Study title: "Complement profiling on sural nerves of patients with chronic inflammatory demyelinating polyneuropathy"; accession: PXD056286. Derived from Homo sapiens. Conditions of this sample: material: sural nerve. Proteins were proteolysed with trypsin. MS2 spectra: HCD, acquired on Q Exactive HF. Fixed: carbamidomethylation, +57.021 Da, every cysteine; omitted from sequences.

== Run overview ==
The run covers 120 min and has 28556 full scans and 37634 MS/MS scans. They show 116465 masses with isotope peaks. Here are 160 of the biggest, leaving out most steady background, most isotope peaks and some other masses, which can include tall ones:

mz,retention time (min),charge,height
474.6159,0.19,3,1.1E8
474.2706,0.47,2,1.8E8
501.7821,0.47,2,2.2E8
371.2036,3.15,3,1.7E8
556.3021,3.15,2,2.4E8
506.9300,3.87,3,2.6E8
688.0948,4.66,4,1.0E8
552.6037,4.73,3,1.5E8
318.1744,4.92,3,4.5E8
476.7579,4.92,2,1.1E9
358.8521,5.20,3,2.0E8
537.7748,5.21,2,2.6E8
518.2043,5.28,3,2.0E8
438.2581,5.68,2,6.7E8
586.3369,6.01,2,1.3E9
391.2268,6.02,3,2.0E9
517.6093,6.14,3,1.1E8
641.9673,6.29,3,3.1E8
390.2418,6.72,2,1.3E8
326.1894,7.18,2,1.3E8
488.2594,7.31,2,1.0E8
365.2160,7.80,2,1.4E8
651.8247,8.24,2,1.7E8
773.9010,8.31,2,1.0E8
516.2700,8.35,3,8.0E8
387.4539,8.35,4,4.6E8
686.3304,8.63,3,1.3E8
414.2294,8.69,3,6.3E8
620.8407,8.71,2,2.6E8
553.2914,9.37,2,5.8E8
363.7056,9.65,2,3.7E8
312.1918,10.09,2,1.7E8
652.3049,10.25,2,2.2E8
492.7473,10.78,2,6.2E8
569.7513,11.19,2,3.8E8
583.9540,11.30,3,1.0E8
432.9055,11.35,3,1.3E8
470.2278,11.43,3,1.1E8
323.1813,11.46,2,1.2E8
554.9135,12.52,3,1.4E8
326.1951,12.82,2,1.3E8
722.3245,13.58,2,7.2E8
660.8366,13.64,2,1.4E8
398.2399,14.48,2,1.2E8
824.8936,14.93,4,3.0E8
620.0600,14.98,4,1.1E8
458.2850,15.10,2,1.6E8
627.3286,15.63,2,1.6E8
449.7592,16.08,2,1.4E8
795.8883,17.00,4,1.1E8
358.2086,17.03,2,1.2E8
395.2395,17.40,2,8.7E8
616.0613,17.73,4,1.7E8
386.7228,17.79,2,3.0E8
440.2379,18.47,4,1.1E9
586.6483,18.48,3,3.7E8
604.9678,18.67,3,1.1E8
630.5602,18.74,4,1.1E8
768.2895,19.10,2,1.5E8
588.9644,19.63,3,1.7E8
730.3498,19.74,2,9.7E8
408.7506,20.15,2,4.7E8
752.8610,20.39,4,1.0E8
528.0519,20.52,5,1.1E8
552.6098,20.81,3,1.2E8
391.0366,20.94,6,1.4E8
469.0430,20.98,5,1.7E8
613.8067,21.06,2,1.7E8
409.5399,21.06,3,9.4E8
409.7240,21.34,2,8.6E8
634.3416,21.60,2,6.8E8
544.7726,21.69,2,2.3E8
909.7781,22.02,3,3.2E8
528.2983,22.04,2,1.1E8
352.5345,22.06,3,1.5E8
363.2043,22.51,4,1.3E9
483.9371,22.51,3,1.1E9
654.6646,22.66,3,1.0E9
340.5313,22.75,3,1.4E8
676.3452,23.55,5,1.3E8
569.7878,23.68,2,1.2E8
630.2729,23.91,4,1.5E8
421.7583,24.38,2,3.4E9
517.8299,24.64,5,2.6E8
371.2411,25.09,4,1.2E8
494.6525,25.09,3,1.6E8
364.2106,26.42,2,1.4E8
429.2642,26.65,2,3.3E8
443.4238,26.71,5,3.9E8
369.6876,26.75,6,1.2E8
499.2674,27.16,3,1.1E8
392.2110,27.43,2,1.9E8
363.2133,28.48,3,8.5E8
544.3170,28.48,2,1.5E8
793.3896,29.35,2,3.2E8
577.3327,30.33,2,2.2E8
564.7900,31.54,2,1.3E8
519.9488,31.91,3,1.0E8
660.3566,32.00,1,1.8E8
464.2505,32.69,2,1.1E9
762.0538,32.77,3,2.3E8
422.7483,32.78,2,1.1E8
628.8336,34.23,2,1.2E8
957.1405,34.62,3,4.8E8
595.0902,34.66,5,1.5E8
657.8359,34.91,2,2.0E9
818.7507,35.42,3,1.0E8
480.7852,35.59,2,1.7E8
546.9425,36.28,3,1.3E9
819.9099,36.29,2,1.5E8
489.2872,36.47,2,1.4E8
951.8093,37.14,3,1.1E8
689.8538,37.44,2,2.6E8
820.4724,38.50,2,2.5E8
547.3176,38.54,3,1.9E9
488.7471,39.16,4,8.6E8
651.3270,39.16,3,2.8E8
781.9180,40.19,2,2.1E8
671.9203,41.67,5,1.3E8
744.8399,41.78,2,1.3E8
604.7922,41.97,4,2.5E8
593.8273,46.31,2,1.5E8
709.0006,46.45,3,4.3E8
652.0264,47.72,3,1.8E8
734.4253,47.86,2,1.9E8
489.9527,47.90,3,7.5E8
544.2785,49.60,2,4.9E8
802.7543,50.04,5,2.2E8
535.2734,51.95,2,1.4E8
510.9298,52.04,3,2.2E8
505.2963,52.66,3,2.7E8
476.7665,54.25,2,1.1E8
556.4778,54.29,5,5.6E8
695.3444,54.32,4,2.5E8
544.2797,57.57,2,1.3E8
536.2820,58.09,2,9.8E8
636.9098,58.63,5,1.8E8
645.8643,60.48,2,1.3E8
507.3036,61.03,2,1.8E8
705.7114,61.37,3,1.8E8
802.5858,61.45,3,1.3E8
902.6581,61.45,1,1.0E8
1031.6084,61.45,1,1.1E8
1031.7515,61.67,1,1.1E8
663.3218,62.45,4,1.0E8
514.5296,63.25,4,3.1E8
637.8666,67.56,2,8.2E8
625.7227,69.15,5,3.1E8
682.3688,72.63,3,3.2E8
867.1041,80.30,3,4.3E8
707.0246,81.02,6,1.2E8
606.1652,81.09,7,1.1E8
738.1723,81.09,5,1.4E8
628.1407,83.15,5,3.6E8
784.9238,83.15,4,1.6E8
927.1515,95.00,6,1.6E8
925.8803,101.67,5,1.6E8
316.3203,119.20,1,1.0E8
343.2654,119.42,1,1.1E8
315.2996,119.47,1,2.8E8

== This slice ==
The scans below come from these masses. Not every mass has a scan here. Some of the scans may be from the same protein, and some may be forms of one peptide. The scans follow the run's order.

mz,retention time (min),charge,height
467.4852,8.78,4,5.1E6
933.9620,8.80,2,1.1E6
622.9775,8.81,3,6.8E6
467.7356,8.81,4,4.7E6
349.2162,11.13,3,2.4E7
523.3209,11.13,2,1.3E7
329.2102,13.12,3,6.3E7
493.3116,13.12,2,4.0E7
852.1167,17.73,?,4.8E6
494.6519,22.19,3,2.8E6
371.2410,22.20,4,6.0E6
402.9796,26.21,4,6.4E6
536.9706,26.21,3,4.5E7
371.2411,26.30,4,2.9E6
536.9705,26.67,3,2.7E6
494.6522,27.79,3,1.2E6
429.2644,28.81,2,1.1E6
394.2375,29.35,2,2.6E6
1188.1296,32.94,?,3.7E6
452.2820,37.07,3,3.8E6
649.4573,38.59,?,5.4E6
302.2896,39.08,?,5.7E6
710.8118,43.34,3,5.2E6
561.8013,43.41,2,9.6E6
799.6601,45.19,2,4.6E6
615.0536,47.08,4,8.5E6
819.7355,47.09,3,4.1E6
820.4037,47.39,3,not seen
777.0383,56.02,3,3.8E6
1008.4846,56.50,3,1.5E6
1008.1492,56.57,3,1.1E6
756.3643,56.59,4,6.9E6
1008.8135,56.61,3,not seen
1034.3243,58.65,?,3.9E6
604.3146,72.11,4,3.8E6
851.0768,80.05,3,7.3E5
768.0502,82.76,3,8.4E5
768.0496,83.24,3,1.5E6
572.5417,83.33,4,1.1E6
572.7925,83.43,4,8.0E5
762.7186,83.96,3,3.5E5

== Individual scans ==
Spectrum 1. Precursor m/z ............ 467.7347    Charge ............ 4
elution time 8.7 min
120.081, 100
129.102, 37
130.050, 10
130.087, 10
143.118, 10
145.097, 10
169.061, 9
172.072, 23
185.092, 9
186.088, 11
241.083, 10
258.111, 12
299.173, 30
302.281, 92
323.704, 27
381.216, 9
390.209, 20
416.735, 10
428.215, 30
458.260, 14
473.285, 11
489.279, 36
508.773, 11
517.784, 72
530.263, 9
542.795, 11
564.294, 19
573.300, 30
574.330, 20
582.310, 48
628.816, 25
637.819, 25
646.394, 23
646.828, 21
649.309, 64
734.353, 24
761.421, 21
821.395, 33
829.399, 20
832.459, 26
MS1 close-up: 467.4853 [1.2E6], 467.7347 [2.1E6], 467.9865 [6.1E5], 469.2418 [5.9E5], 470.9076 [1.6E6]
Marked peaks:
y5 646.394
y5++ 323.704
y6 761.421
y6++ 381.216
y7 832.459
y7++ 416.735
y9++ 517.784
y10++ 582.310
y11++ 646.828
b3 299.173
b4 428.215
y1-H2O 129.102
y1-NH3 130.087
y8-H2O++ 458.260
y9-H2O++ 508.773
y10-H2O++ 573.300
y11-H2O++ 637.819
a2 143.118
internal GQ 186.088
internal QE 258.111
immonium F 120.081
Possible identities:
#1 LGQEFEETTADNRKTK at M+1: 99%
Source protein: Myelin P2 protein (PMP2, P02689)

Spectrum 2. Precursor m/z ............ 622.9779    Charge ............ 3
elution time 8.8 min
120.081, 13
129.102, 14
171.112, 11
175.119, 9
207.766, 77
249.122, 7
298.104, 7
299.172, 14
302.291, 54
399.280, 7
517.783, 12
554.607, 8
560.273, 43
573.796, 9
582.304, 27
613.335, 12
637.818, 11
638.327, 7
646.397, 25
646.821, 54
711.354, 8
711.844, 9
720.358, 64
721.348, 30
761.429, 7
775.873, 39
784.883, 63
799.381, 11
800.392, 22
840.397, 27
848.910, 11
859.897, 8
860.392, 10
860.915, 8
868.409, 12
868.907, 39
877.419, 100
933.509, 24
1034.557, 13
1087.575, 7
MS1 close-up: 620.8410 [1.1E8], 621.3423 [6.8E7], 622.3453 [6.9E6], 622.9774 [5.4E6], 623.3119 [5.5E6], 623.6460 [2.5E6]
Marked peaks:
y5 646.397
y6 761.429
y8 933.509
y9 1034.557
y9++ 517.783
y10++ 582.304
y11++ 646.821
y12++ 720.358
y13++ 784.883
y14++ 848.910
y15++ 877.419
b2 171.112
b3 299.172
b15++ 860.915
y1-H2O 129.102
y10-NH3++ 573.796
y11-H2O++ 637.818
y12-H2O++ 711.354
y12-NH3++ 711.844
y13-H2O++ 775.873
y14-NH3++ 840.397
y15-H2O++ 868.409
y15-NH3++ 868.907
immonium F 120.081
Possible identities:
#1 LGQEFEETTADNRKTK: 99%
Source protein: Myelin P2 protein (PMP2, P02689)

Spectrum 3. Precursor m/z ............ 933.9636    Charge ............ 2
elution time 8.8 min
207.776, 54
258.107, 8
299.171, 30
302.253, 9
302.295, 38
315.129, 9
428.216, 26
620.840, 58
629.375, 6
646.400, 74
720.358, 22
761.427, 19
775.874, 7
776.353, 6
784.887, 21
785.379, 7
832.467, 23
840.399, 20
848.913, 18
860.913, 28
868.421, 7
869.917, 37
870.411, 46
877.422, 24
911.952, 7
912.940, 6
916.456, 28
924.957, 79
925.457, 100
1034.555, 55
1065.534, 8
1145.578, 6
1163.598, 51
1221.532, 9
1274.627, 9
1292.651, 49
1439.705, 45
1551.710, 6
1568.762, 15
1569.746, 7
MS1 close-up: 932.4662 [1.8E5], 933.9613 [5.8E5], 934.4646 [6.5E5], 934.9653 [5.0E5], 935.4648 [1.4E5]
The same neutral mass as scan 2, at another charge and at about the same time. The peaks in common include that scan's b15++, y5, y6, y9, y12++, y13++, y14++ and y15++.
Marked peaks:
y5 646.400
y6 761.427
y7 832.467
y9 1034.555
y10 1163.598
y11 1292.651
y12 1439.705
y12++ 720.358
y13 1568.762
y13++ 784.887
y14++ 848.913
y15++ 877.422
b3 299.171
b4 428.216
b11 1221.532
b15++ 860.913
y5-NH3 629.375
y10-H2O 1145.578
y11-H2O 1274.627
y13-NH3 1551.710
y13-H2O++ 775.874
y14-NH3++ 840.399
y15-H2O++ 868.421
prec-H2O++ 924.957
prec-NH3++ 925.457
internal QE 258.107
internal GQE 315.129
Possible identities:
#1 LGQEFEETTADNRKTK: 99%
Source protein: Myelin P2 protein (PMP2, P02689)

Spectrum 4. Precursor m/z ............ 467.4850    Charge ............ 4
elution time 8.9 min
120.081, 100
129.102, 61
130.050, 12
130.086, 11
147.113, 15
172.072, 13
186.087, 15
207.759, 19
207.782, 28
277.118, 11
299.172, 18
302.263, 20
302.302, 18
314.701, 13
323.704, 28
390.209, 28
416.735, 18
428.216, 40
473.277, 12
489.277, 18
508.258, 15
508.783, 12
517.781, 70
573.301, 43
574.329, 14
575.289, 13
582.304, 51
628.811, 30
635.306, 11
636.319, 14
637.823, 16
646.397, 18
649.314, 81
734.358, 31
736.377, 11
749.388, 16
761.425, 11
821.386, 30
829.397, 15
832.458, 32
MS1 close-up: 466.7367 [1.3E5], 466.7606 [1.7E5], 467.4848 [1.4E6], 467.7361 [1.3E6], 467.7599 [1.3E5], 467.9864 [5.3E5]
The same neutral mass as scan 2, in a different charge state and at about the same time. Recurring here: that scan's b3, y5, y6, y9++ and y10++.
Marked peaks:
y1 147.113
y5 646.397
y5++ 323.704
y6 761.425
y7 832.458
y7++ 416.735
y9++ 517.781
y10++ 582.304
b3 299.172
b4 428.216
b5 575.289
y1-H2O 129.102
y1-NH3 130.086
y5-H2O++ 314.701
y9-H2O++ 508.783
y10-H2O++ 573.301
y11-H2O++ 637.823
internal GQ 186.087
internal EF 277.118
immonium F 120.081
Possible identities:
#1 LGQEFEETTADNRKTK: 99%
Source protein: Myelin P2 protein (PMP2, P02689)

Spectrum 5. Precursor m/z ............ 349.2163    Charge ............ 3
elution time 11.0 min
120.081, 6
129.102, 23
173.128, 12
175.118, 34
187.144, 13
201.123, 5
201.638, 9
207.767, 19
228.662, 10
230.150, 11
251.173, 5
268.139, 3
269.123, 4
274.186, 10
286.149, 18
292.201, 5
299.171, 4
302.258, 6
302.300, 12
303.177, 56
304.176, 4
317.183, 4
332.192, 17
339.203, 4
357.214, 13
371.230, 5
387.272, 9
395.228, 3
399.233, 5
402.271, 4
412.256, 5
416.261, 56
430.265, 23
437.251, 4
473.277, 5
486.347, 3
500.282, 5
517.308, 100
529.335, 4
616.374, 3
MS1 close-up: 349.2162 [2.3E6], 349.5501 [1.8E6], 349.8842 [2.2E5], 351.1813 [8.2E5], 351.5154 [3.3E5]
Marked peaks:
y1 175.118
y2 303.177
y3 416.261
y4 517.308
y5 616.374
b2 230.150
b3 317.183
b4 430.265
b5 529.335
y2-NH3 286.149
y3-NH3 399.233
y4-NH3 500.282
b3-H2O 299.171
b4-H2O 412.256
a4 402.271
internal SI-CO 173.128
internal SI 201.123
Possible identities:
#1 TKSIVTLQR: 99%
Source protein: Myelin P2 protein (PMP2, P02689)

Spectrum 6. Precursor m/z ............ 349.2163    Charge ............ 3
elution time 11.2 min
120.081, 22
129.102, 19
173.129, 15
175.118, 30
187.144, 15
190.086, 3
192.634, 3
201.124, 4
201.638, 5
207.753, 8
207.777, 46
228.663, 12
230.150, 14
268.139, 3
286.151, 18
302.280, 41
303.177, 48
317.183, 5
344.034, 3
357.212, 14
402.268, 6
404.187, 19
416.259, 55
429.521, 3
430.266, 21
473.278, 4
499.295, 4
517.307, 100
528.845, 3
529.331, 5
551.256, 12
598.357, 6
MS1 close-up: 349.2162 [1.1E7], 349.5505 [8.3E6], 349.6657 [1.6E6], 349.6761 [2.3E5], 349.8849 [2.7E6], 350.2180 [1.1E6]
Same precursor as scan 5 and at about the same time. The peaks in common include scan 5's b2, b3, b4, b5, y1, y2, y3 and y4.
Marked peaks:
y1 175.118
y2 303.177
y3 416.259
y4 517.307
b2 230.150
b3 317.183
b4 430.266
b5 529.331
y2-NH3 286.151
y4-H2O 499.295
y5-H2O 598.357
a4 402.268
internal SI-CO 173.129
internal SI 201.124
Possible identities:
#1 TKSIVTLQR: 99%
Source protein: Myelin P2 protein (PMP2, P02689)

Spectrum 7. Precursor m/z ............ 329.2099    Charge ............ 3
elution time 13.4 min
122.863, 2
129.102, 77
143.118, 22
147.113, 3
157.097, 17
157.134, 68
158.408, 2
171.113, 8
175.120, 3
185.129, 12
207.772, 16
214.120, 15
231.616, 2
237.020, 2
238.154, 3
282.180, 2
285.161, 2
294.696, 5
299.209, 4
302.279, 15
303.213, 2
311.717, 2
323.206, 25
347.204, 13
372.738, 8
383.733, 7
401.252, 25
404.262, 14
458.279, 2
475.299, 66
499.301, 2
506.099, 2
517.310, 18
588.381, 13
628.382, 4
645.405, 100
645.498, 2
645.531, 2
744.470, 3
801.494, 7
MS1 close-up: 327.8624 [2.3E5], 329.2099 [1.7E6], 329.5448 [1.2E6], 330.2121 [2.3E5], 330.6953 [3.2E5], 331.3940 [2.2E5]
Marked peaks:
y1 147.113
y2 303.213
y3 404.262
y4 475.299
y4++ 238.154
y5 588.381
y5++ 294.696
y6 645.405
y6++ 323.206
y7 744.470
y7++ 372.738
y8 801.494
y8++ 401.252
b2 185.129
y1-H2O 129.102
y4-NH3 458.279
y6-NH3 628.382
a2 157.134
internal LG-CO 143.118
internal GV 157.097
internal LG 171.113
internal GVG 214.120
Possible identities:
#1 ALGVGLATRK: 99%
Source protein: Myelin P2 protein (PMP2, P02689)

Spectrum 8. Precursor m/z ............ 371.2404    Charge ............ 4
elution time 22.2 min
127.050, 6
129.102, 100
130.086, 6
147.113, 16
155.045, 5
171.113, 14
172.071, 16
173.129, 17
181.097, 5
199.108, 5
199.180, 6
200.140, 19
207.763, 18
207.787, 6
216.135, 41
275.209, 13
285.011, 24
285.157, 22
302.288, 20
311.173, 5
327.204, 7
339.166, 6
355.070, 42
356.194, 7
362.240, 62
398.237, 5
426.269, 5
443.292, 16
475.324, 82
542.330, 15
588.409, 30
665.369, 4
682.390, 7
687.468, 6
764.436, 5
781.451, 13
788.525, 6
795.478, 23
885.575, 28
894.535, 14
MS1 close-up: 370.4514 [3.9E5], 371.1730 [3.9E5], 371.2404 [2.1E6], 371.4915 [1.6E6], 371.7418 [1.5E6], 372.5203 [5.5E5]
Marked peaks:
y1 147.113
y2 275.209
y3 362.240
y4 475.324
y5 588.409
y6 687.468
y7 788.525
y8 885.575
y8++ 443.292
b2 171.113
b3 285.157
b4 398.237
b8 795.478
b9 894.535
y1-H2O 129.102
y1-NH3 130.086
internal GN 172.071
internal PT-H2O 181.097
internal PT 199.108
internal AK 200.140
internal SK 216.135
internal KPT 327.204
internal GNLA 356.194
internal KPTV 426.269
Possible identities:
#1 LGNLAKPTVIISKK: 99%
Source protein: Myelin P2 protein (PMP2, P02689)

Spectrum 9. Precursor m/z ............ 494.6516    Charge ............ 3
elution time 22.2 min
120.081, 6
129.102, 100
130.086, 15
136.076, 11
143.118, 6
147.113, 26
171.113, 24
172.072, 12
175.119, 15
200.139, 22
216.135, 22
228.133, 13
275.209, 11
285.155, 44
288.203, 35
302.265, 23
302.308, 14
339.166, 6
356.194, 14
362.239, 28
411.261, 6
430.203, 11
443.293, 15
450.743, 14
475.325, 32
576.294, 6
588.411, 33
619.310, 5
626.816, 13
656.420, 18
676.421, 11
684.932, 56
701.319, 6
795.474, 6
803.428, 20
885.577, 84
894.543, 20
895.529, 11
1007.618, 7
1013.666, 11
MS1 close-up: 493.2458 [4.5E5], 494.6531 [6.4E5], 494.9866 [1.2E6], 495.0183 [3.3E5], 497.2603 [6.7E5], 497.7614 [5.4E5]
The same neutral mass as scan 8, in a different charge state and at about the same time. Recurring here: that scan's b9, y1, y2, y3, y4, y5, y8 and y8++.
Marked peaks:
y1 147.113
y2 275.209
y3 362.239
y4 475.325
y5 588.411
y8 885.577
y8++ 443.293
y9 1013.666
y12++ 656.420
y13++ 684.932
b2 171.113
b3 285.155
b8 795.474
b9 894.543
b10 1007.618
y1-H2O 129.102
y1-NH3 130.086
b7-H2O 676.421
a2 143.118
internal GN 172.072
internal AK 200.139
internal SK 216.135
internal NL 228.133
internal GNLA 356.194
internal PTVI 411.261
Possible identities:
#1 LGNLAKPTVIISKK: 98%
Source protein: Myelin P2 protein (PMP2, P02689)

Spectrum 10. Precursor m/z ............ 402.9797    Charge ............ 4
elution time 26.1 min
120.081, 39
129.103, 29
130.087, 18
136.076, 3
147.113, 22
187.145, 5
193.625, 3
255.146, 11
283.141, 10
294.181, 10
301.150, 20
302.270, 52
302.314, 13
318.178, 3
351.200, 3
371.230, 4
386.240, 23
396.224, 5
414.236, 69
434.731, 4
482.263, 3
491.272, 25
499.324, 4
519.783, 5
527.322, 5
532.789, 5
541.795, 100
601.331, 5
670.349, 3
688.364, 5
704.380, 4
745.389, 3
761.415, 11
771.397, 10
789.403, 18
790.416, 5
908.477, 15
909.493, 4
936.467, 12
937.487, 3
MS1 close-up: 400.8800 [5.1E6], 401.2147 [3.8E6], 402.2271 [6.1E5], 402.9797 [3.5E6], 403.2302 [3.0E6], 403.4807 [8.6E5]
Marked peaks:
y1 147.113
y2 294.181
y4 482.263
y7++ 434.731
y8++ 491.272
y9++ 541.795
b3 301.150
b4 414.236
b5 527.322
b7++ 371.230
y1-H2O 129.103
y1-NH3 130.087
y9-H2O++ 532.789
b3-H2O 283.141
b4-H2O 396.224
a4 386.240
a5 499.324
immonium F 120.081
Possible identities:
#1 KGDIITIRTESTFK: 99%
Source protein: Myelin P2 protein (PMP2, P02689)

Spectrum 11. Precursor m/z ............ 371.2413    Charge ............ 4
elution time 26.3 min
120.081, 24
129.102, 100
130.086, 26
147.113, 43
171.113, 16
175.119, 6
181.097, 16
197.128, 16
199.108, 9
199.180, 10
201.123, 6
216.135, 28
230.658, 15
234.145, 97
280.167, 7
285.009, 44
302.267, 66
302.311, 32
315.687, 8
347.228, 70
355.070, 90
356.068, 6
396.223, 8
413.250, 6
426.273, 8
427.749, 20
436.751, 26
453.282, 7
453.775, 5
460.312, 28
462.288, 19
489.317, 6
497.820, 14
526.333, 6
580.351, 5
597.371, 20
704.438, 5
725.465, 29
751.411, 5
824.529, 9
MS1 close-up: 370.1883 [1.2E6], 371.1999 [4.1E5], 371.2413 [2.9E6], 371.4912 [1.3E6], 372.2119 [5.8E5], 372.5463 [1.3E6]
Marked peaks:
y1 147.113
y2 234.145
y3 347.228
y4 460.312
y4++ 230.658
b4 413.250
b5 526.333
b6 597.371
b7 725.465
b9++ 462.288
y1-H2O 129.102
y1-NH3 130.086
y2-H2O 216.135
b4-NH3 396.223
b9-H2O++ 453.282
b9-NH3++ 453.775
internal LG 171.113
internal PT-H2O 181.097
internal PT 199.108
internal TV 201.123
internal KPTV 426.273
Possible identities:
#1 KLGNLAKPTVIISK: 99%
Source protein: Myelin P2 protein (PMP2, P02689)

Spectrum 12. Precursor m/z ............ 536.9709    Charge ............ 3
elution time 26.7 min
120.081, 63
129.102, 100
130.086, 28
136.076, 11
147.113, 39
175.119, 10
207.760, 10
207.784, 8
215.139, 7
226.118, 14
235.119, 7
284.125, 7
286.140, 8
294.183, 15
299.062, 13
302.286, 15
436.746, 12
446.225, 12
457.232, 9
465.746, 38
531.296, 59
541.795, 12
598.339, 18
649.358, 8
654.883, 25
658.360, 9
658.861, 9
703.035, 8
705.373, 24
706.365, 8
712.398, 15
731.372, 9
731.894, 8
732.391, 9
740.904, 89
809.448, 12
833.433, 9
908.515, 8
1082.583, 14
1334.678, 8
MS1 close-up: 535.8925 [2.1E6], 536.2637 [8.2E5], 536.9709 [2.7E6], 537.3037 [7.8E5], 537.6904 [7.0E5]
The same neutral mass as scan 10, at another charge. Recurring here: scan 10's y1, y2 and y9++.
Marked peaks:
y1 147.113
y2 294.183
y9 1082.583
y9++ 541.795
y10++ 598.339
y11++ 654.883
y12++ 712.398
y13++ 740.904
b12++ 658.360
b13++ 731.894
y1-H2O 129.102
y1-NH3 130.086
y13-NH3++ 732.391
b3-NH3 284.125
b12-H2O++ 649.358
prec-NH3+++ 531.296
internal IT 215.139
internal GDI 286.140
immonium F 120.081
b12++ M+1 658.861
Possible identities:
#1 KGDIITIRTESTFK: 99%
Source protein: Myelin P2 protein (PMP2, P02689)

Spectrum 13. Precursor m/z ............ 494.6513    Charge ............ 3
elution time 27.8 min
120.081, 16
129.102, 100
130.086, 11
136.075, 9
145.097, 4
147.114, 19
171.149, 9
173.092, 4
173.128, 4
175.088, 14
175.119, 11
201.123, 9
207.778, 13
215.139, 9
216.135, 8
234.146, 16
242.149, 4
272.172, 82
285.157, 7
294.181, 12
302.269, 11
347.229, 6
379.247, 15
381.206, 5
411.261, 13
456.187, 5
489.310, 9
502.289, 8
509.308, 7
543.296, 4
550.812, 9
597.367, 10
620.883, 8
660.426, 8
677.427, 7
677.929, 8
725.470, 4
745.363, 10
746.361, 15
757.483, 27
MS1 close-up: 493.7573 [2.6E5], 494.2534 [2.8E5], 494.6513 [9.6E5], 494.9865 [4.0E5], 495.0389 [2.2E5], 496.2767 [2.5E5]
The same neutral mass as scan 11, in a different charge state. The peaks in common include scan 11's b6, b7, y1, y2 and y3.
Marked peaks:
y1 147.114
y2 234.146
y3 347.229
y6 660.426
y7 757.483
y7++ 379.247
y12++ 620.883
y13++ 677.427
b6 597.367
b7 725.470
y1-H2O 129.102
y1-NH3 130.086
y2-H2O 216.135
b5-NH3 509.308
internal LGN 285.157
internal PTVI 411.261
y13++ M+1 677.929
Possible identities:
#1 KLGNLAKPTVIISK: 99%
Source protein: Myelin P2 protein (PMP2, P02689)

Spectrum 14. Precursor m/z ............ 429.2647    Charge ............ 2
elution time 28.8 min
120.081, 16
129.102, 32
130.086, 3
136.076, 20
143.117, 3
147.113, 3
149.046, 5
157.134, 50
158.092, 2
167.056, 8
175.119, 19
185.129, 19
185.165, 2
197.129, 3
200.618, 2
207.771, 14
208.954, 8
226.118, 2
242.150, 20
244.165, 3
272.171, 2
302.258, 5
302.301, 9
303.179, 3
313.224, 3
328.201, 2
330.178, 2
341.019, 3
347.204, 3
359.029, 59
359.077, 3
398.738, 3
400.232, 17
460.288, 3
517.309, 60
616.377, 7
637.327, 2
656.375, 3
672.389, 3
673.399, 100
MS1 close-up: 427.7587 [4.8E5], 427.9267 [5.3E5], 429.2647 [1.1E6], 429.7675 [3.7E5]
Relative to scan 7, this peptide measures about 128.09 Da lighter. Shared peaks include scan 7's b2. Shifted by that mass: that scan's y2 to 175.119 (y1 here), y4 to 347.204 (y3 here), y5 to 460.288 (y4 here), y6 to 517.309 (y5 here), y7 to 616.377 (y6 here).
Marked peaks:
y1 175.119
y3 347.204
y4 460.288
y5 517.309
y6 616.377
y7 673.399
b2 185.129
b3 242.150
y1-NH3 158.092
y3-NH3 330.178
y7-NH3 656.375
y7-H2O++ 328.201
a2 157.134
Possible identities:
#1 ALGVGLATR: 99%
Source protein: Myelin P2 protein (PMP2, P02689)

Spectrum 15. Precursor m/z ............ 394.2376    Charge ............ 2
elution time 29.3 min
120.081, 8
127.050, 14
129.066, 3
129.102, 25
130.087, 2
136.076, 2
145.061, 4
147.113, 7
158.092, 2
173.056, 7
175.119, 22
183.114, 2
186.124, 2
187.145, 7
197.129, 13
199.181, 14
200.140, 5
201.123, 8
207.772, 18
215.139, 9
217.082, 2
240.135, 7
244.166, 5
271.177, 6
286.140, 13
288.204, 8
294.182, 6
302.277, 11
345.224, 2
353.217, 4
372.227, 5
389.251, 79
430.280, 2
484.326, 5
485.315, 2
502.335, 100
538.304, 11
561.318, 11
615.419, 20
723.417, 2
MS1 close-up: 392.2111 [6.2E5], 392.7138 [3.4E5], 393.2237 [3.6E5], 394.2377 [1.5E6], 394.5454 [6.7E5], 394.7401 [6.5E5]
Marked peaks:
y1 175.119
y2 288.204
y3 389.251
y4 502.335
y5 615.419
b2 173.056
b3 286.140
y1-NH3 158.092
y2-NH3 271.177
y3-NH3 372.227
y4-H2O 484.326
a2 145.061
internal IT-CO 187.145
internal IT-H2O 197.129
internal IT 215.139
Possible identities:
#1 GDIITIR: 99%
Source protein: Myelin P2 protein (PMP2, P02689)

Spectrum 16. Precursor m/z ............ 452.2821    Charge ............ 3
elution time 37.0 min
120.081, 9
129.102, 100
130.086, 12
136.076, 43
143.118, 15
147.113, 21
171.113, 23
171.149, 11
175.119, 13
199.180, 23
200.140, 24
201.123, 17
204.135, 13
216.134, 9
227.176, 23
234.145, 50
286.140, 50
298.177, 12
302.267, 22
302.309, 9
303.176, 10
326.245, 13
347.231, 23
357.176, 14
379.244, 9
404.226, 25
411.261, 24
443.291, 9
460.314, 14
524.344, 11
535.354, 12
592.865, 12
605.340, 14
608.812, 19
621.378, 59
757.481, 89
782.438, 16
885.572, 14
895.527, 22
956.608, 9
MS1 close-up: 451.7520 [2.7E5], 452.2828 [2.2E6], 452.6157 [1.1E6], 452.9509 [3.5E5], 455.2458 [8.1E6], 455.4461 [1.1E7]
Against scan 13, this peptide measures about 127.11 Da lighter. Recurring here: scan 13's y1, y2, y3, y7 and y7++.
Marked peaks:
y1 147.113
y2 234.145
y3 347.231
y4 460.314
y7 757.481
y7++ 379.244
y8 885.572
y8++ 443.291
y9 956.608
y10++ 535.354
y11++ 592.865
y12++ 621.378
b2 171.113
b3 286.140
b9 895.527
y1-H2O 129.102
y1-NH3 130.086
y2-H2O 216.134
a2 143.118
internal II-CO 199.180
internal AK 200.140
internal TV 201.123
internal II 227.176
internal PTV 298.177
internal VII 326.245
internal GN(+0.98)LA 357.176
internal PTVI 411.261
internal PTVII 524.344
Possible identities:
#1 LGN(+0.98)LAKPTVIISK: 99%
Source protein: Myelin P2 protein (PMP2, P02689)

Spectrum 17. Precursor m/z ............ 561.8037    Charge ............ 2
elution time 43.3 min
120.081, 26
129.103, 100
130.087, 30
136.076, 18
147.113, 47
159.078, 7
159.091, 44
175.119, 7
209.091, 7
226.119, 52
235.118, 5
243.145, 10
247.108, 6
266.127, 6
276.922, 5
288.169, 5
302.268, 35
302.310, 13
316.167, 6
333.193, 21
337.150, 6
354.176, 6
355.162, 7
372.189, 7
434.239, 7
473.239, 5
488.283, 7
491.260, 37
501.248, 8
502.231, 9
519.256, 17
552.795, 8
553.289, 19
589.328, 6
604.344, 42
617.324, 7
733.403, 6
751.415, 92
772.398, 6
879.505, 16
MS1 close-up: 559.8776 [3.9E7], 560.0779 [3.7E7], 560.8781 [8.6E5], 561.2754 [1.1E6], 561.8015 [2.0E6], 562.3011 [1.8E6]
Marked peaks:
y1 147.113
y2 333.193
y3 434.239
y4 491.260
y5 604.344
y6 751.415
y7 879.505
b3 372.189
b4 519.256
y1-H2O 129.103
y1-NH3 130.087
y2-NH3 316.167
y6-H2O 733.403
b3-H2O 354.176
b3-NH3 355.162
b4-H2O 501.248
b4-NH3 502.231
b7-H2O 772.398
prec-H2O++ 552.795
prec-NH3++ 553.289
internal GT 159.078
internal NK 243.145
immonium F 120.081
immonium W 159.091
Possible identities:
#1 (+42.01)-SNKFLGTWK: 99%
Source protein: Myelin P2 protein (PMP2, P02689)

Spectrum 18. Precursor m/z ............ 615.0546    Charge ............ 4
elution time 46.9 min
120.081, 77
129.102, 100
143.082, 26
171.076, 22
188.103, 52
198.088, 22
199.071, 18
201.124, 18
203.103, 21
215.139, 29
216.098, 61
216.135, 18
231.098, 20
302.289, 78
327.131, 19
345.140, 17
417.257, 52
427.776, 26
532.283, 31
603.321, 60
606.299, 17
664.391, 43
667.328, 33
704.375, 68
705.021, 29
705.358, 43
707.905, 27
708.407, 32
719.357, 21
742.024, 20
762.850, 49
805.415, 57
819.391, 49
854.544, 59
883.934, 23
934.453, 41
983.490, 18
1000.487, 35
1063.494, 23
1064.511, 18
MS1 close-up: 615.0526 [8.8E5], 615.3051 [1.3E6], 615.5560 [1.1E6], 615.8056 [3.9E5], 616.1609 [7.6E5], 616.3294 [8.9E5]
Marked peaks:
y3 417.257
y4 532.283
y5 603.321
y6 704.375
y7 805.415
y8 934.453
y9 1063.494
y13++ 762.850
y14++ 819.391
y17++ 1000.487
y17+++ 667.328
y18+++ 705.021
b2 216.098
b3 345.140
y1-H2O 129.102
b2-H2O 198.088
b2-NH3 199.071
b3-H2O 327.131
a2 188.103
internal IS 201.124
internal TT 203.103
internal TE 231.098
immonium F 120.081
y18+++ M+1 705.358
Possible identities:
#1 NTEISFKLGQEFEETTADNRK: 99%
Source protein: Myelin P2 protein (PMP2, P02689)

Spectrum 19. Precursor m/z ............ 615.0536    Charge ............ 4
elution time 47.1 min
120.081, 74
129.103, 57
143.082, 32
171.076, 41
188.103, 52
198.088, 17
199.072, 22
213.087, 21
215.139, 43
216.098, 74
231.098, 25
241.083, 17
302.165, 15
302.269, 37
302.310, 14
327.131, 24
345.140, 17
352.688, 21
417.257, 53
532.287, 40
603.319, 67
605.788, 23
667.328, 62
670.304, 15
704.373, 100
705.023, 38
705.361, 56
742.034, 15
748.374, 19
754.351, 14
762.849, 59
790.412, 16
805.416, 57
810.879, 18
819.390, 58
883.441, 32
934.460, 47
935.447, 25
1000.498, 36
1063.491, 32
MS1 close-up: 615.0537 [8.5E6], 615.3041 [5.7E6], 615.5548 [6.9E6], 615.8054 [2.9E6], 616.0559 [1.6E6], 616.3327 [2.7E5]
The same precursor as scan 18 and at about the same time. Recurring here: scan 18's y7, y8, y9, y13++, y14++, y17++, y17+++ and y18+++.
Marked peaks:
y3 417.257
y4 532.287
y5 603.319
y5++ 302.165
y6 704.373
y6++ 352.688
y7 805.416
y8 934.460
y9 1063.491
y10++ 605.788
y11++ 670.304
y13++ 762.849
y14++ 819.390
y15++ 883.441
y17++ 1000.498
y17+++ 667.328
y18+++ 705.023
b2 216.098
b3 345.140
y1-H2O 129.103
y14-NH3++ 810.879
b2-H2O 198.088
b2-NH3 199.072
b3-H2O 327.131
a2 188.103
internal TE-H2O 213.087
internal TE 231.098
immonium F 120.081
y18+++ M+1 705.361
Possible identities:
#1 NTEISFKLGQEFEETTADNRK: 99%
Source protein: Myelin P2 protein (PMP2, P02689)

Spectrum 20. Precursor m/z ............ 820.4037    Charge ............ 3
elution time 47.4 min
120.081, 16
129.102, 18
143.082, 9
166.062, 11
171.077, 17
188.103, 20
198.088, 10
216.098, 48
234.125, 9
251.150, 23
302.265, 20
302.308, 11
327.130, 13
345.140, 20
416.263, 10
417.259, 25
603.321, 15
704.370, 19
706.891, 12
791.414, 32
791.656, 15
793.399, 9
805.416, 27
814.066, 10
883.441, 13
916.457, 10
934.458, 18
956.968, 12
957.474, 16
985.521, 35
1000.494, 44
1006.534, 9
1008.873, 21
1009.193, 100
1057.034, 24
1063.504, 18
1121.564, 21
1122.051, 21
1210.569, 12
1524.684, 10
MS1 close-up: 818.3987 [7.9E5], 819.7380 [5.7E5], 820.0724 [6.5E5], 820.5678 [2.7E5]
Marked peaks:
y3 417.259
y5 603.321
y6 704.370
y7 805.416
y8 934.458
y9 1063.504
y10 1210.569
y13 1524.684
y15++ 883.441
y16++ 956.968
y17++ 1000.494
y18++ 1057.034
y19++ 1121.564
b2 216.098
b3 345.140
y1-H2O 129.102
y8-H2O 916.457
b2-H2O 198.088
b3-H2O 327.130
a2 188.103
prec-NH3+++ 814.066
immonium F 120.081
y16++ M+1 957.474
Possible identities:
#1 NTEISFKLGQEFEETTADNRK at M+2: 99%
Source protein: Myelin P2 protein (PMP2, P02689)

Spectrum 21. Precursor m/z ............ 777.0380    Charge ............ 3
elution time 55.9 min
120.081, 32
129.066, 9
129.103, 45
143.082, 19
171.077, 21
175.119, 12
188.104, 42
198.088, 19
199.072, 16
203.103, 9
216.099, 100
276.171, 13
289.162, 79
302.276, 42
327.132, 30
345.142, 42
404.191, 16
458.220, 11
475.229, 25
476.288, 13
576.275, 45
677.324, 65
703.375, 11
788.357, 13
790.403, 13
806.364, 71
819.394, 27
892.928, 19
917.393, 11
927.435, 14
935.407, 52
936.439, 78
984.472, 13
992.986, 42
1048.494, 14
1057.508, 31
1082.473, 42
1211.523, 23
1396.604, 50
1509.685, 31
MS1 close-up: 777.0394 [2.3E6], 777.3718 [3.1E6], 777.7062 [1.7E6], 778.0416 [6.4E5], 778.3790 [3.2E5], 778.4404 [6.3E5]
Relative to scan 19, the neutral mass is about 128.09 Da lighter. Shared peaks include that scan's b2 and b3. Moved by the same mass: scan 19's y3 to 289.162 (y2 here), y4 to 404.191 (y3 here), y5 to 475.229 (y4 here), y6 to 576.275 (y5 here), y7 to 677.324 (y6 here).
Marked peaks:
y1 175.119
y2 289.162
y3 404.191
y4 475.229
y5 576.275
y6 677.324
y7 806.364
y8 935.407
y9 1082.473
y10 1211.523
y12 1396.604
y13 1509.685
y14++ 819.394
y15++ 892.928
y16++ 936.439
y17++ 992.986
y18++ 1057.508
b2 216.099
b3 345.142
y7-H2O 788.357
y8-H2O 917.393
y16-H2O++ 927.435
y17-NH3++ 984.472
y18-H2O++ 1048.494
b2-H2O 198.088
b2-NH3 199.072
b3-H2O 327.132
a2 188.104
internal TT 203.103
internal FK 276.171
internal ISFK 476.288
immonium F 120.081
Possible identities:
#1 NTEISFKLGQEFEETTADNR: 99%
Source protein: Myelin P2 protein (PMP2, P02689)

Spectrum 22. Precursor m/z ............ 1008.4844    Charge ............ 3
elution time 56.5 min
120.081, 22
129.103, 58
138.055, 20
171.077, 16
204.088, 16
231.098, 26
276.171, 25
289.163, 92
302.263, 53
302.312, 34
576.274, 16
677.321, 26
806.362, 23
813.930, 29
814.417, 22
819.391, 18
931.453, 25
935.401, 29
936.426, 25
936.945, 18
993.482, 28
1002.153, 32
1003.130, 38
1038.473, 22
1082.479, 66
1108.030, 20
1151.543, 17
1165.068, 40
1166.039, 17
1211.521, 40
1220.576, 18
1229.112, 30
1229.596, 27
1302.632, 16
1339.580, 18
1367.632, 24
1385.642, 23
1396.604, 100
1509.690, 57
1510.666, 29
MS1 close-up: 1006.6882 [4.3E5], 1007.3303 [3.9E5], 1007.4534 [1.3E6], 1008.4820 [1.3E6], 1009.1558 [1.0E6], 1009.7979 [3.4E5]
Marked peaks:
y2 289.163
y5 576.274
y6 677.321
y7 806.362
y8 935.401
y9 1082.479
y10 1211.521
y11 1339.580
y12 1396.604
y13 1509.690
y14++ 819.391
y16++ 936.426
y19++ 1108.030
y20++ 1165.068
y21++ 1229.112
y22++ 1302.632
y24+++ 931.453
b2 231.098
b9 1038.473
b10 1151.543
b12 1385.642
b14++ 813.930
b24++ 1367.632
b11-H2O 1220.576
prec-H2O+++ 1002.153
internal FK 276.171
immonium F 120.081
Possible identities:
#1 TESTFKNTEISFKLGQEFEETTADNR at M+1: 99%
Source protein: Myelin P2 protein (PMP2, P02689)

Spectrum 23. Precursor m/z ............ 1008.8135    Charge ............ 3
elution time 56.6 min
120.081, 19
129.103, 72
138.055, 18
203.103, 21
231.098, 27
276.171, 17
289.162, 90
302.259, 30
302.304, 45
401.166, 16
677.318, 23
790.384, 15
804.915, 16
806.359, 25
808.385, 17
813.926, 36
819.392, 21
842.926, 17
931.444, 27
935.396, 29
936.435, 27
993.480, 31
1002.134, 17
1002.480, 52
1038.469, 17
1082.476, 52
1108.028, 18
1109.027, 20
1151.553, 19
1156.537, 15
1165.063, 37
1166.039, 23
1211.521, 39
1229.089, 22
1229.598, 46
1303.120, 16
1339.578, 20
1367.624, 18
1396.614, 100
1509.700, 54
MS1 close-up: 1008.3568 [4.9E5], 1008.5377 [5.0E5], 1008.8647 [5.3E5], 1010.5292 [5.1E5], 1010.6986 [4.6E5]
Marked peaks:
y2 289.162
y6 677.318
y7 806.359
y8 935.396
y9 1082.476
y10 1211.521
y11 1339.578
y12 1396.614
y13 1509.700
y14++ 819.392
y16++ 936.435
y19++ 1108.028
y20++ 1165.063
y21++ 1229.089
b2 231.098
b7 808.385
b9 1038.469
b10 1151.553
b14++ 813.926
b19++ 1109.027
b24++ 1367.624
y20-NH3++ 1156.537
b4-H2O 401.166
b7-H2O 790.384
b14-H2O++ 804.915
a2 203.103
prec-H2O+++ 1002.134
prec-NH3+++ 1002.480
internal FK 276.171
immonium F 120.081
y21++ M+1 1229.598
Possible identities:
#1 TESTFKNTEISFKLGQEFEETTADNR at M+2: 99%
Source protein: Myelin P2 protein (PMP2, P02689)

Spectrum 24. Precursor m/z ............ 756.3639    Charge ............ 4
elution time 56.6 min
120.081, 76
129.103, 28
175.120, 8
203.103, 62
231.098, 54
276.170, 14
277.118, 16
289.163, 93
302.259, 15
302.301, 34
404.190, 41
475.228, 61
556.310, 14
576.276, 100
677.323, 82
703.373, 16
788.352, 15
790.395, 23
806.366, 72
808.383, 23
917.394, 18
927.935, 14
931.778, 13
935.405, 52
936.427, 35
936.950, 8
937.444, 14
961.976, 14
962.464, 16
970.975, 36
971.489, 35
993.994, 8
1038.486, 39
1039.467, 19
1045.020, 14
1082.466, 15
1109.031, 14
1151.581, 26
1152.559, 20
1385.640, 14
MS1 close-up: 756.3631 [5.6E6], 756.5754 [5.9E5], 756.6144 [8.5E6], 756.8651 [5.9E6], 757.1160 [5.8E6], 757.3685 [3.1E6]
Compared with scan 21, the neutral mass is about 693.33 Da heavier. The peaks in common include scan 21's y3, y4, y5, y6, y7, y8, y9 and y16++. Moved by the same mass: that scan's b3 to 1038.486 (b9 here).
Marked peaks:
y1 175.120
y2 289.163
y3 404.190
y4 475.228
y5 576.276
y6 677.323
y7 806.366
y8 935.405
y9 1082.466
y16++ 936.427
b2 231.098
b7 808.383
b9 1038.486
b10 1151.581
b12 1385.640
b17++ 970.975
b19++ 1109.031
y7-H2O 788.352
y8-H2O 917.394
y16-NH3++ 927.935
b17-H2O++ 961.976
b17-NH3++ 962.464
a2 203.103
internal FK 276.170
internal EF 277.118
immonium F 120.081
Possible identities:
#1 TESTFKNTEISFKLGQEFEETTADNR: 99%
Source protein: Myelin P2 protein (PMP2, P02689)

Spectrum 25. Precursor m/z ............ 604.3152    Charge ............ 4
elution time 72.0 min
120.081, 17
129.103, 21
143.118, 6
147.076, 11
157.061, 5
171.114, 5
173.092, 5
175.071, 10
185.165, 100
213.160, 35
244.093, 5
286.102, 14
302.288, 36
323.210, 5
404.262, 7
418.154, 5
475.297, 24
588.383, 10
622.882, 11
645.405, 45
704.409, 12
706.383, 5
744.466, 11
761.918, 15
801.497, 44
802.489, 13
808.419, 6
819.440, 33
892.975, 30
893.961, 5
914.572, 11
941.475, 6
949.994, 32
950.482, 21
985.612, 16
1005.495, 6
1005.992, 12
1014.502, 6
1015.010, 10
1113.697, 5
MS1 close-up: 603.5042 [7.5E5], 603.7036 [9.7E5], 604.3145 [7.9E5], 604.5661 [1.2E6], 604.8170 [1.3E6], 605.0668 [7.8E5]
Compared with scan 7, this peptide measures about 1428.62 Da heavier. The peaks in common include scan 7's y3, y4, y5, y6, y6++, y7 and y8.
Marked peaks:
y3 404.262
y4 475.297
y5 588.383
y6 645.405
y6++ 323.210
y7 744.466
y8 801.497
y9 914.572
y10 985.612
y11 1113.697
y12++ 622.882
y13++ 704.409
y14++ 761.918
y15++ 819.440
y16++ 892.975
y17++ 949.994
y18++ 1014.502
b2 213.160
b19++ 1005.992
y1-H2O 129.103
y17-NH3++ 941.475
y18-H2O++ 1005.495
a2 185.165
internal LG-CO 143.118
internal SS-CO 147.076
internal SS-H2O 157.061
internal LG 171.114
internal AT 173.092
internal SS 175.071
internal EN 244.093
internal SSEN 418.154
immonium F 120.081
y18++ M+1 1015.010
Possible identities:
#1 LVSSENFDDYMKALGVGLATRK: 99%
Source protein: Myelin P2 protein (PMP2, P02689)

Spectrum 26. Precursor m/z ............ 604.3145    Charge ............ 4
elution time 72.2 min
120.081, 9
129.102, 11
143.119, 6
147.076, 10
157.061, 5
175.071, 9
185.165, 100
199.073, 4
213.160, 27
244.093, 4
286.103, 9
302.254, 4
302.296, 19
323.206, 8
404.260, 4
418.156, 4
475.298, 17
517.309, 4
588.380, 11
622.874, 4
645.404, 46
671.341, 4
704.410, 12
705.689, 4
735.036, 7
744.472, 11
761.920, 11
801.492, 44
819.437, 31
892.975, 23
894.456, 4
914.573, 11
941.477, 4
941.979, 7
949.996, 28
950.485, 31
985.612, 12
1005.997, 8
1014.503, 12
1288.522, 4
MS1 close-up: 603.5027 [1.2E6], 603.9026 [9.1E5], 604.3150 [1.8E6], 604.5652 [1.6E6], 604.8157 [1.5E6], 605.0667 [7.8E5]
Same precursor as scan 25 and at about the same time. Recurring here: that scan's y10, y12++, y13++, y14++, y15++, y16++, y17++ and y18++.
Marked peaks:
y3 404.260
y4 475.298
y5 588.380
y6 645.404
y6++ 323.206
y7 744.472
y8 801.492
y9 914.573
y10 985.612
y12++ 622.874
y13++ 704.410
y14++ 761.920
y15++ 819.437
y16++ 892.975
y17++ 949.996
y18++ 1014.503
y19+++ 705.689
b2 213.160
b19++ 1005.997
y1-H2O 129.102
y17-NH3++ 941.477
a2 185.165
internal SS-CO 147.076
internal SS-H2O 157.061
internal SS 175.071
internal EN 244.093
internal SSEN 418.156
immonium F 120.081
y17-NH3++ M+1 941.979
Possible identities:
#1 LVSSENFDDYMKALGVGLATRK: 99%
Source protein: Myelin P2 protein (PMP2, P02689)

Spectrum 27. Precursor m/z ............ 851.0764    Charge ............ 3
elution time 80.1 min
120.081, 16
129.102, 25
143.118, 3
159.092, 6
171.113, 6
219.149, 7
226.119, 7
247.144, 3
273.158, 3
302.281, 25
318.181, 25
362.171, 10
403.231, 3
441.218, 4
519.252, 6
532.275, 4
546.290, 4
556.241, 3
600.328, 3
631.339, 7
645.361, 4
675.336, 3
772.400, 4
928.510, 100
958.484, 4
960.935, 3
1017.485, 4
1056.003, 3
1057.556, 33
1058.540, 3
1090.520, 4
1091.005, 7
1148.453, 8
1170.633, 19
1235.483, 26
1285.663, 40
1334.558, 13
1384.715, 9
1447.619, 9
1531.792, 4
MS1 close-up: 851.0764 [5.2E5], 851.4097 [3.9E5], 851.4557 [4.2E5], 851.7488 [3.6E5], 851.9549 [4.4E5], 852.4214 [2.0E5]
Marked peaks:
y3 441.218
y4 556.241
y9 1148.453
y10 1235.483
y11 1334.558
y12 1447.619
y18++ 1090.520
b4 519.252
b18++ 1056.003
y1-H2O 129.102
b7-H2O 772.400
b8-H2O 958.484
b10-H2O++ 600.328
immonium F 120.081
immonium W 159.092
Possible identities:
#1 (+42.01)-SNKFLGTWKLVSSENFDDYMK: 90%
Source protein: Myelin P2 protein (PMP2, P02689)
Probable second peptide in the scan: AVFVDLEPTVIDEVR/2 at m/z 851.46, with b2 171.113, b3 318.181, y3 403.231, b5 532.275, y5 631.339, b6 645.361, y8 928.510, y10 1170.633, y11 1285.663, y13 1531.792

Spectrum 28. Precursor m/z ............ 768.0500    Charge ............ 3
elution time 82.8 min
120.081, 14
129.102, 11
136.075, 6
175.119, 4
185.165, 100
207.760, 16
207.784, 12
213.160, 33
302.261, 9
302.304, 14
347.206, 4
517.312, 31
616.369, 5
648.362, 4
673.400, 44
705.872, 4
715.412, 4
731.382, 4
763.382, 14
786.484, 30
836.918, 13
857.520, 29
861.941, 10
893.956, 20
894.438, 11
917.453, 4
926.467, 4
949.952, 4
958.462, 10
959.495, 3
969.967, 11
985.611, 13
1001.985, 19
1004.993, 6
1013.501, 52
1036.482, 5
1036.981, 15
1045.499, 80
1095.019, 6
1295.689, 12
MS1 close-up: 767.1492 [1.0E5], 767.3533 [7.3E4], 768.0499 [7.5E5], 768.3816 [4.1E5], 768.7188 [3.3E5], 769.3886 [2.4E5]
Relative to scan 26, this peptide measures about 112.10 Da lighter. Shared peaks include that scan's b2. Shifted by that mass, divided by the ion's charge: scan 26's y13++ to 648.362 (y12++ here), y14++ to 705.872 (y13++ here), y15++ to 763.382 (y14++ here), y16++ to 836.918 (y15++ here), y17++ to 893.956 (y16++ here).
Marked peaks:
y1 175.119
y3 347.206
y5 517.312
y6 616.369
y7 673.400
y8 786.484
y9 857.520
y10 985.611
y12 1295.689
y12++ 648.362
y13++ 705.872
y14++ 763.382
y15++ 836.918
y16++ 893.956
y17++ 958.462
y18++ 1001.985
y19++ 1045.499
y20++ 1095.019
b2 213.160
y16-CH4SO++ 861.941
y17-CH4SO++ 926.467
y17-NH3++ 949.952
y19-CH4SO++ 1013.501
y19-H2O++ 1036.482
y19-NH3++ 1036.981
b18-NH3++ 969.967
b19-H2O++ 1004.993
a2 185.165
immonium F 120.081
immonium Y 136.075
Possible identities:
#1 LVSSENFDDYM(+15.99)KALGVGLATR: 99%
Source protein: Myelin P2 protein (PMP2, P02689)

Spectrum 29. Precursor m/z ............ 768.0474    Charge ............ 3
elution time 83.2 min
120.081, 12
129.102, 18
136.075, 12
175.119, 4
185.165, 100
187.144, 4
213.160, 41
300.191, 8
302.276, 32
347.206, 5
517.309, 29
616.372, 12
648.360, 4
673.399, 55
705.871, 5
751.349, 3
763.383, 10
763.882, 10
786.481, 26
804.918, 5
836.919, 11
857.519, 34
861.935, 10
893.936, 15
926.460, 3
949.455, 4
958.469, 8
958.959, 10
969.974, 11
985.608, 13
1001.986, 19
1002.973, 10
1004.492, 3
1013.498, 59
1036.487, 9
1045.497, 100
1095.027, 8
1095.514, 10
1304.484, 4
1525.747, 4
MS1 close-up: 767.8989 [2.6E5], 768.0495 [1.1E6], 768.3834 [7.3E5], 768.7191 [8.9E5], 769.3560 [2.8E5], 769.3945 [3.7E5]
The same precursor as scan 28 and at about the same time. Recurring here: that scan's y13++, y14++, y15++, y16++, y17++, y18++, y19++ and y20++.
Marked peaks:
y1 175.119
y3 347.206
y5 517.309
y6 616.372
y7 673.399
y8 786.481
y9 857.519
y10 985.608
y12++ 648.360
y13++ 705.871
y14 1525.747
y14++ 763.383
y15++ 836.919
y16++ 893.936
y17++ 958.469
y18++ 1001.986
y19++ 1045.497
y20++ 1095.027
b2 213.160
b3 300.191
y15-CH4SO++ 804.918
y17-CH4SO++ 926.460
y17-H2O++ 949.455
y19-CH4SO++ 1013.498
y19-H2O++ 1036.487
b18-NH3++ 969.974
a2 185.165
immonium F 120.081
immonium Y 136.075
y14++ M+1 763.882
Possible identities:
#1 LVSSENFDDYM(+15.99)KALGVGLATR: 90%
Source protein: Myelin P2 protein (PMP2, P02689)

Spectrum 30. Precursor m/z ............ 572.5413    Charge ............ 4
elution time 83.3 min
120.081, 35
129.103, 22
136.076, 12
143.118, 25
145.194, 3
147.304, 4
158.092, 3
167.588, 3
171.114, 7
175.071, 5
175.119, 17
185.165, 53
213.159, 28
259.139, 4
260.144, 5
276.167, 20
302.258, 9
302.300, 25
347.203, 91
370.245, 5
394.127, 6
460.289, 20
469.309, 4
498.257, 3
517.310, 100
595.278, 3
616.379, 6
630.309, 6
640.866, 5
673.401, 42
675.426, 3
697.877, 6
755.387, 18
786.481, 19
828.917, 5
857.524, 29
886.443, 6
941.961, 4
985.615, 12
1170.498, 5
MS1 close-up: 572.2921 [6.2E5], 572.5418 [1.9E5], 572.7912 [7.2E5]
Marked peaks:
y1 175.119
y2 276.167
y3 347.203
y4 460.289
y5 517.310
y6 616.379
y7 673.401
y8 786.481
y9 857.524
y10 985.615
y13++ 697.877
y14++ 755.387
y15++ 828.917
b2 213.159
b6 630.309
b10 1170.498
y1-NH3 158.092
y2-NH3 259.139
y17-NH3++ 941.961
b5-H2O 498.257
a2 185.165
internal LG-CO 143.118
internal LG 171.114
internal SS 175.071
internal MK 260.144
internal KALG 370.245
internal DDY 394.127
immonium F 120.081
immonium Y 136.076
Possible identities:
#1 LVSSENFDDYMKALGVGLATR at M+1: 99%
Source protein: Myelin P2 protein (PMP2, P02689)

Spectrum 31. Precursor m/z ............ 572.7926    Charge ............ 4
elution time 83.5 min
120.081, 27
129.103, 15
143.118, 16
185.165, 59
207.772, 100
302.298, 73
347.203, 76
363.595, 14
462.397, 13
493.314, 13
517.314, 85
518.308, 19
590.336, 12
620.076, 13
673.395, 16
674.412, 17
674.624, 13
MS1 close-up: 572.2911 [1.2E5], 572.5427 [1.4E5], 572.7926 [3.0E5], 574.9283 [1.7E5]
Marked peaks:
y3 347.203
y5 517.314
y7 673.395
y10++ 493.314
a2 185.165
immonium F 120.081
Possible identities:
#1 LVSSENFDDYMKALGVGLATR at M+2: 60%
#2 other: 40%
Source protein: Myelin P2 protein (PMP2, P02689), if the peptide is right

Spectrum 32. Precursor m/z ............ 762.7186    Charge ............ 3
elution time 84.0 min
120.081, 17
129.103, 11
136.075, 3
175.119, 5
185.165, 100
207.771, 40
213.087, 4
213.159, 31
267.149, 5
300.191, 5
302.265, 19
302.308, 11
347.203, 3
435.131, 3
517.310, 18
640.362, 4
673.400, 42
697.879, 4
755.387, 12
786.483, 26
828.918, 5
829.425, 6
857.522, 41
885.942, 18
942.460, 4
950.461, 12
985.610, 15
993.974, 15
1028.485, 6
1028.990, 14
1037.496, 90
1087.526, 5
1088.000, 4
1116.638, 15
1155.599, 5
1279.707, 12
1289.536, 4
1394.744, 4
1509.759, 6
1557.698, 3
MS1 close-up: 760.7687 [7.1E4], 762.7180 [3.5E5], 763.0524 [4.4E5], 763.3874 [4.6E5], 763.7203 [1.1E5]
Against scan 29, this peptide measures about 15.99 Da lighter. Shared peaks include that scan's b3, y1, y3, y5, y7, y8, y9 and y10. Moved by the same mass, divided by the ion's charge: scan 29's y12++ to 640.362, y13++ to 697.879, y14 to 1509.759, y14++ to 755.387, y15++ to 828.918.
Marked peaks:
y1 175.119
y3 347.203
y5 517.310
y7 673.400
y8 786.483
y9 857.522
y10 985.610
y11 1116.638
y12 1279.707
y12++ 640.362
y13 1394.744
y13++ 697.879
y14 1509.759
y14++ 755.387
y15++ 828.918
y16++ 885.942
y17++ 950.461
y18++ 993.974
y19++ 1037.496
b2 213.159
b3 300.191
y19-H2O++ 1028.485
y19-NH3++ 1028.990
a2 185.165
immonium F 120.081
immonium Y 136.075
y15++ M+1 829.425
Possible identities:
#1 LVSSENFDDYMKALGVGLATR: 99%
Source protein: Myelin P2 protein (PMP2, P02689)

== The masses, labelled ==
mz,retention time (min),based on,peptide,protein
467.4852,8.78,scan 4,LGQEFEETTADNRKTK,PMP2
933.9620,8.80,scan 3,LGQEFEETTADNRKTK,PMP2
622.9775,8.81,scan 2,LGQEFEETTADNRKTK,PMP2
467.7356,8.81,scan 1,LGQEFEETTADNRKTK at M+1,PMP2
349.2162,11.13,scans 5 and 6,TKSIVTLQR,PMP2
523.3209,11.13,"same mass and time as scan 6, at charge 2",TKSIVTLQR,PMP2
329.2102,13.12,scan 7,ALGVGLATRK,PMP2
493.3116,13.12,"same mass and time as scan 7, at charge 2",ALGVGLATRK,PMP2
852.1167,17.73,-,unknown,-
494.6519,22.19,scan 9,LGNLAKPTVIISKK,PMP2
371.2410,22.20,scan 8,LGNLAKPTVIISKK,PMP2
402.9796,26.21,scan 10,KGDIITIRTESTFK,PMP2
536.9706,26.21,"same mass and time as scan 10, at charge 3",KGDIITIRTESTFK,PMP2
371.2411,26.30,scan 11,KLGNLAKPTVIISK,PMP2
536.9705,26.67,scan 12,KGDIITIRTESTFK,PMP2
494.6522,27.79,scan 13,KLGNLAKPTVIISK,PMP2
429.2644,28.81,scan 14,ALGVGLATR,PMP2
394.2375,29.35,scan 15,GDIITIR,PMP2
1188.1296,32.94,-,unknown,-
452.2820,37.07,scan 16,LGN(+0.98)LAKPTVIISK,PMP2
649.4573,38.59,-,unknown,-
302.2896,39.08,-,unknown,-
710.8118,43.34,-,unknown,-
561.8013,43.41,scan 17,(+42.01)-SNKFLGTWK,PMP2
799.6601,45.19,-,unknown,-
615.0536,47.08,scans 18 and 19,NTEISFKLGQEFEETTADNRK,PMP2
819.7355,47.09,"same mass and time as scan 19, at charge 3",NTEISFKLGQEFEETTADNRK,PMP2
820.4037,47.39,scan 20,NTEISFKLGQEFEETTADNRK at M+2,PMP2
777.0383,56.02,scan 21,NTEISFKLGQEFEETTADNR,PMP2
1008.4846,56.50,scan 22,TESTFKNTEISFKLGQEFEETTADNR at M+1,PMP2
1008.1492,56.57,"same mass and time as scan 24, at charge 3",TESTFKNTEISFKLGQEFEETTADNR,PMP2
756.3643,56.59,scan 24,TESTFKNTEISFKLGQEFEETTADNR,PMP2
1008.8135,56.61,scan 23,TESTFKNTEISFKLGQEFEETTADNR at M+2,PMP2
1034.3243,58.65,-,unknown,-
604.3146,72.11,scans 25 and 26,LVSSENFDDYMKALGVGLATRK,PMP2
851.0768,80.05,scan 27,(+42.01)-SNKFLGTWKLVSSENFDDYMK,PMP2
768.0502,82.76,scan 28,LVSSENFDDYM(+15.99)KALGVGLATR,PMP2
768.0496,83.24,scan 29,LVSSENFDDYM(+15.99)KALGVGLATR,PMP2
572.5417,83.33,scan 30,LVSSENFDDYMKALGVGLATR at M+1,PMP2
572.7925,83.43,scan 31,LVSSENFDDYMKALGVGLATR at M+2 (uncertain),"PMP2, if the peptide is right"
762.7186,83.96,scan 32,LVSSENFDDYMKALGVGLATR,PMP2

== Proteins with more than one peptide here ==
- Scans 1, 2, 3, 4, 5, 6, 7, 8, 9, 10, 11, 12, 13, 14, 15, 16, 17, 18, 19, 20, 21, 22, 23, 24, 25, 26, 27, 28, 29, 30 and 32: 16 peptides of Myelin P2 protein (PMP2, P02689). These scans cover residues 2-89 of its 132 residues. Scan 31 may belong here too.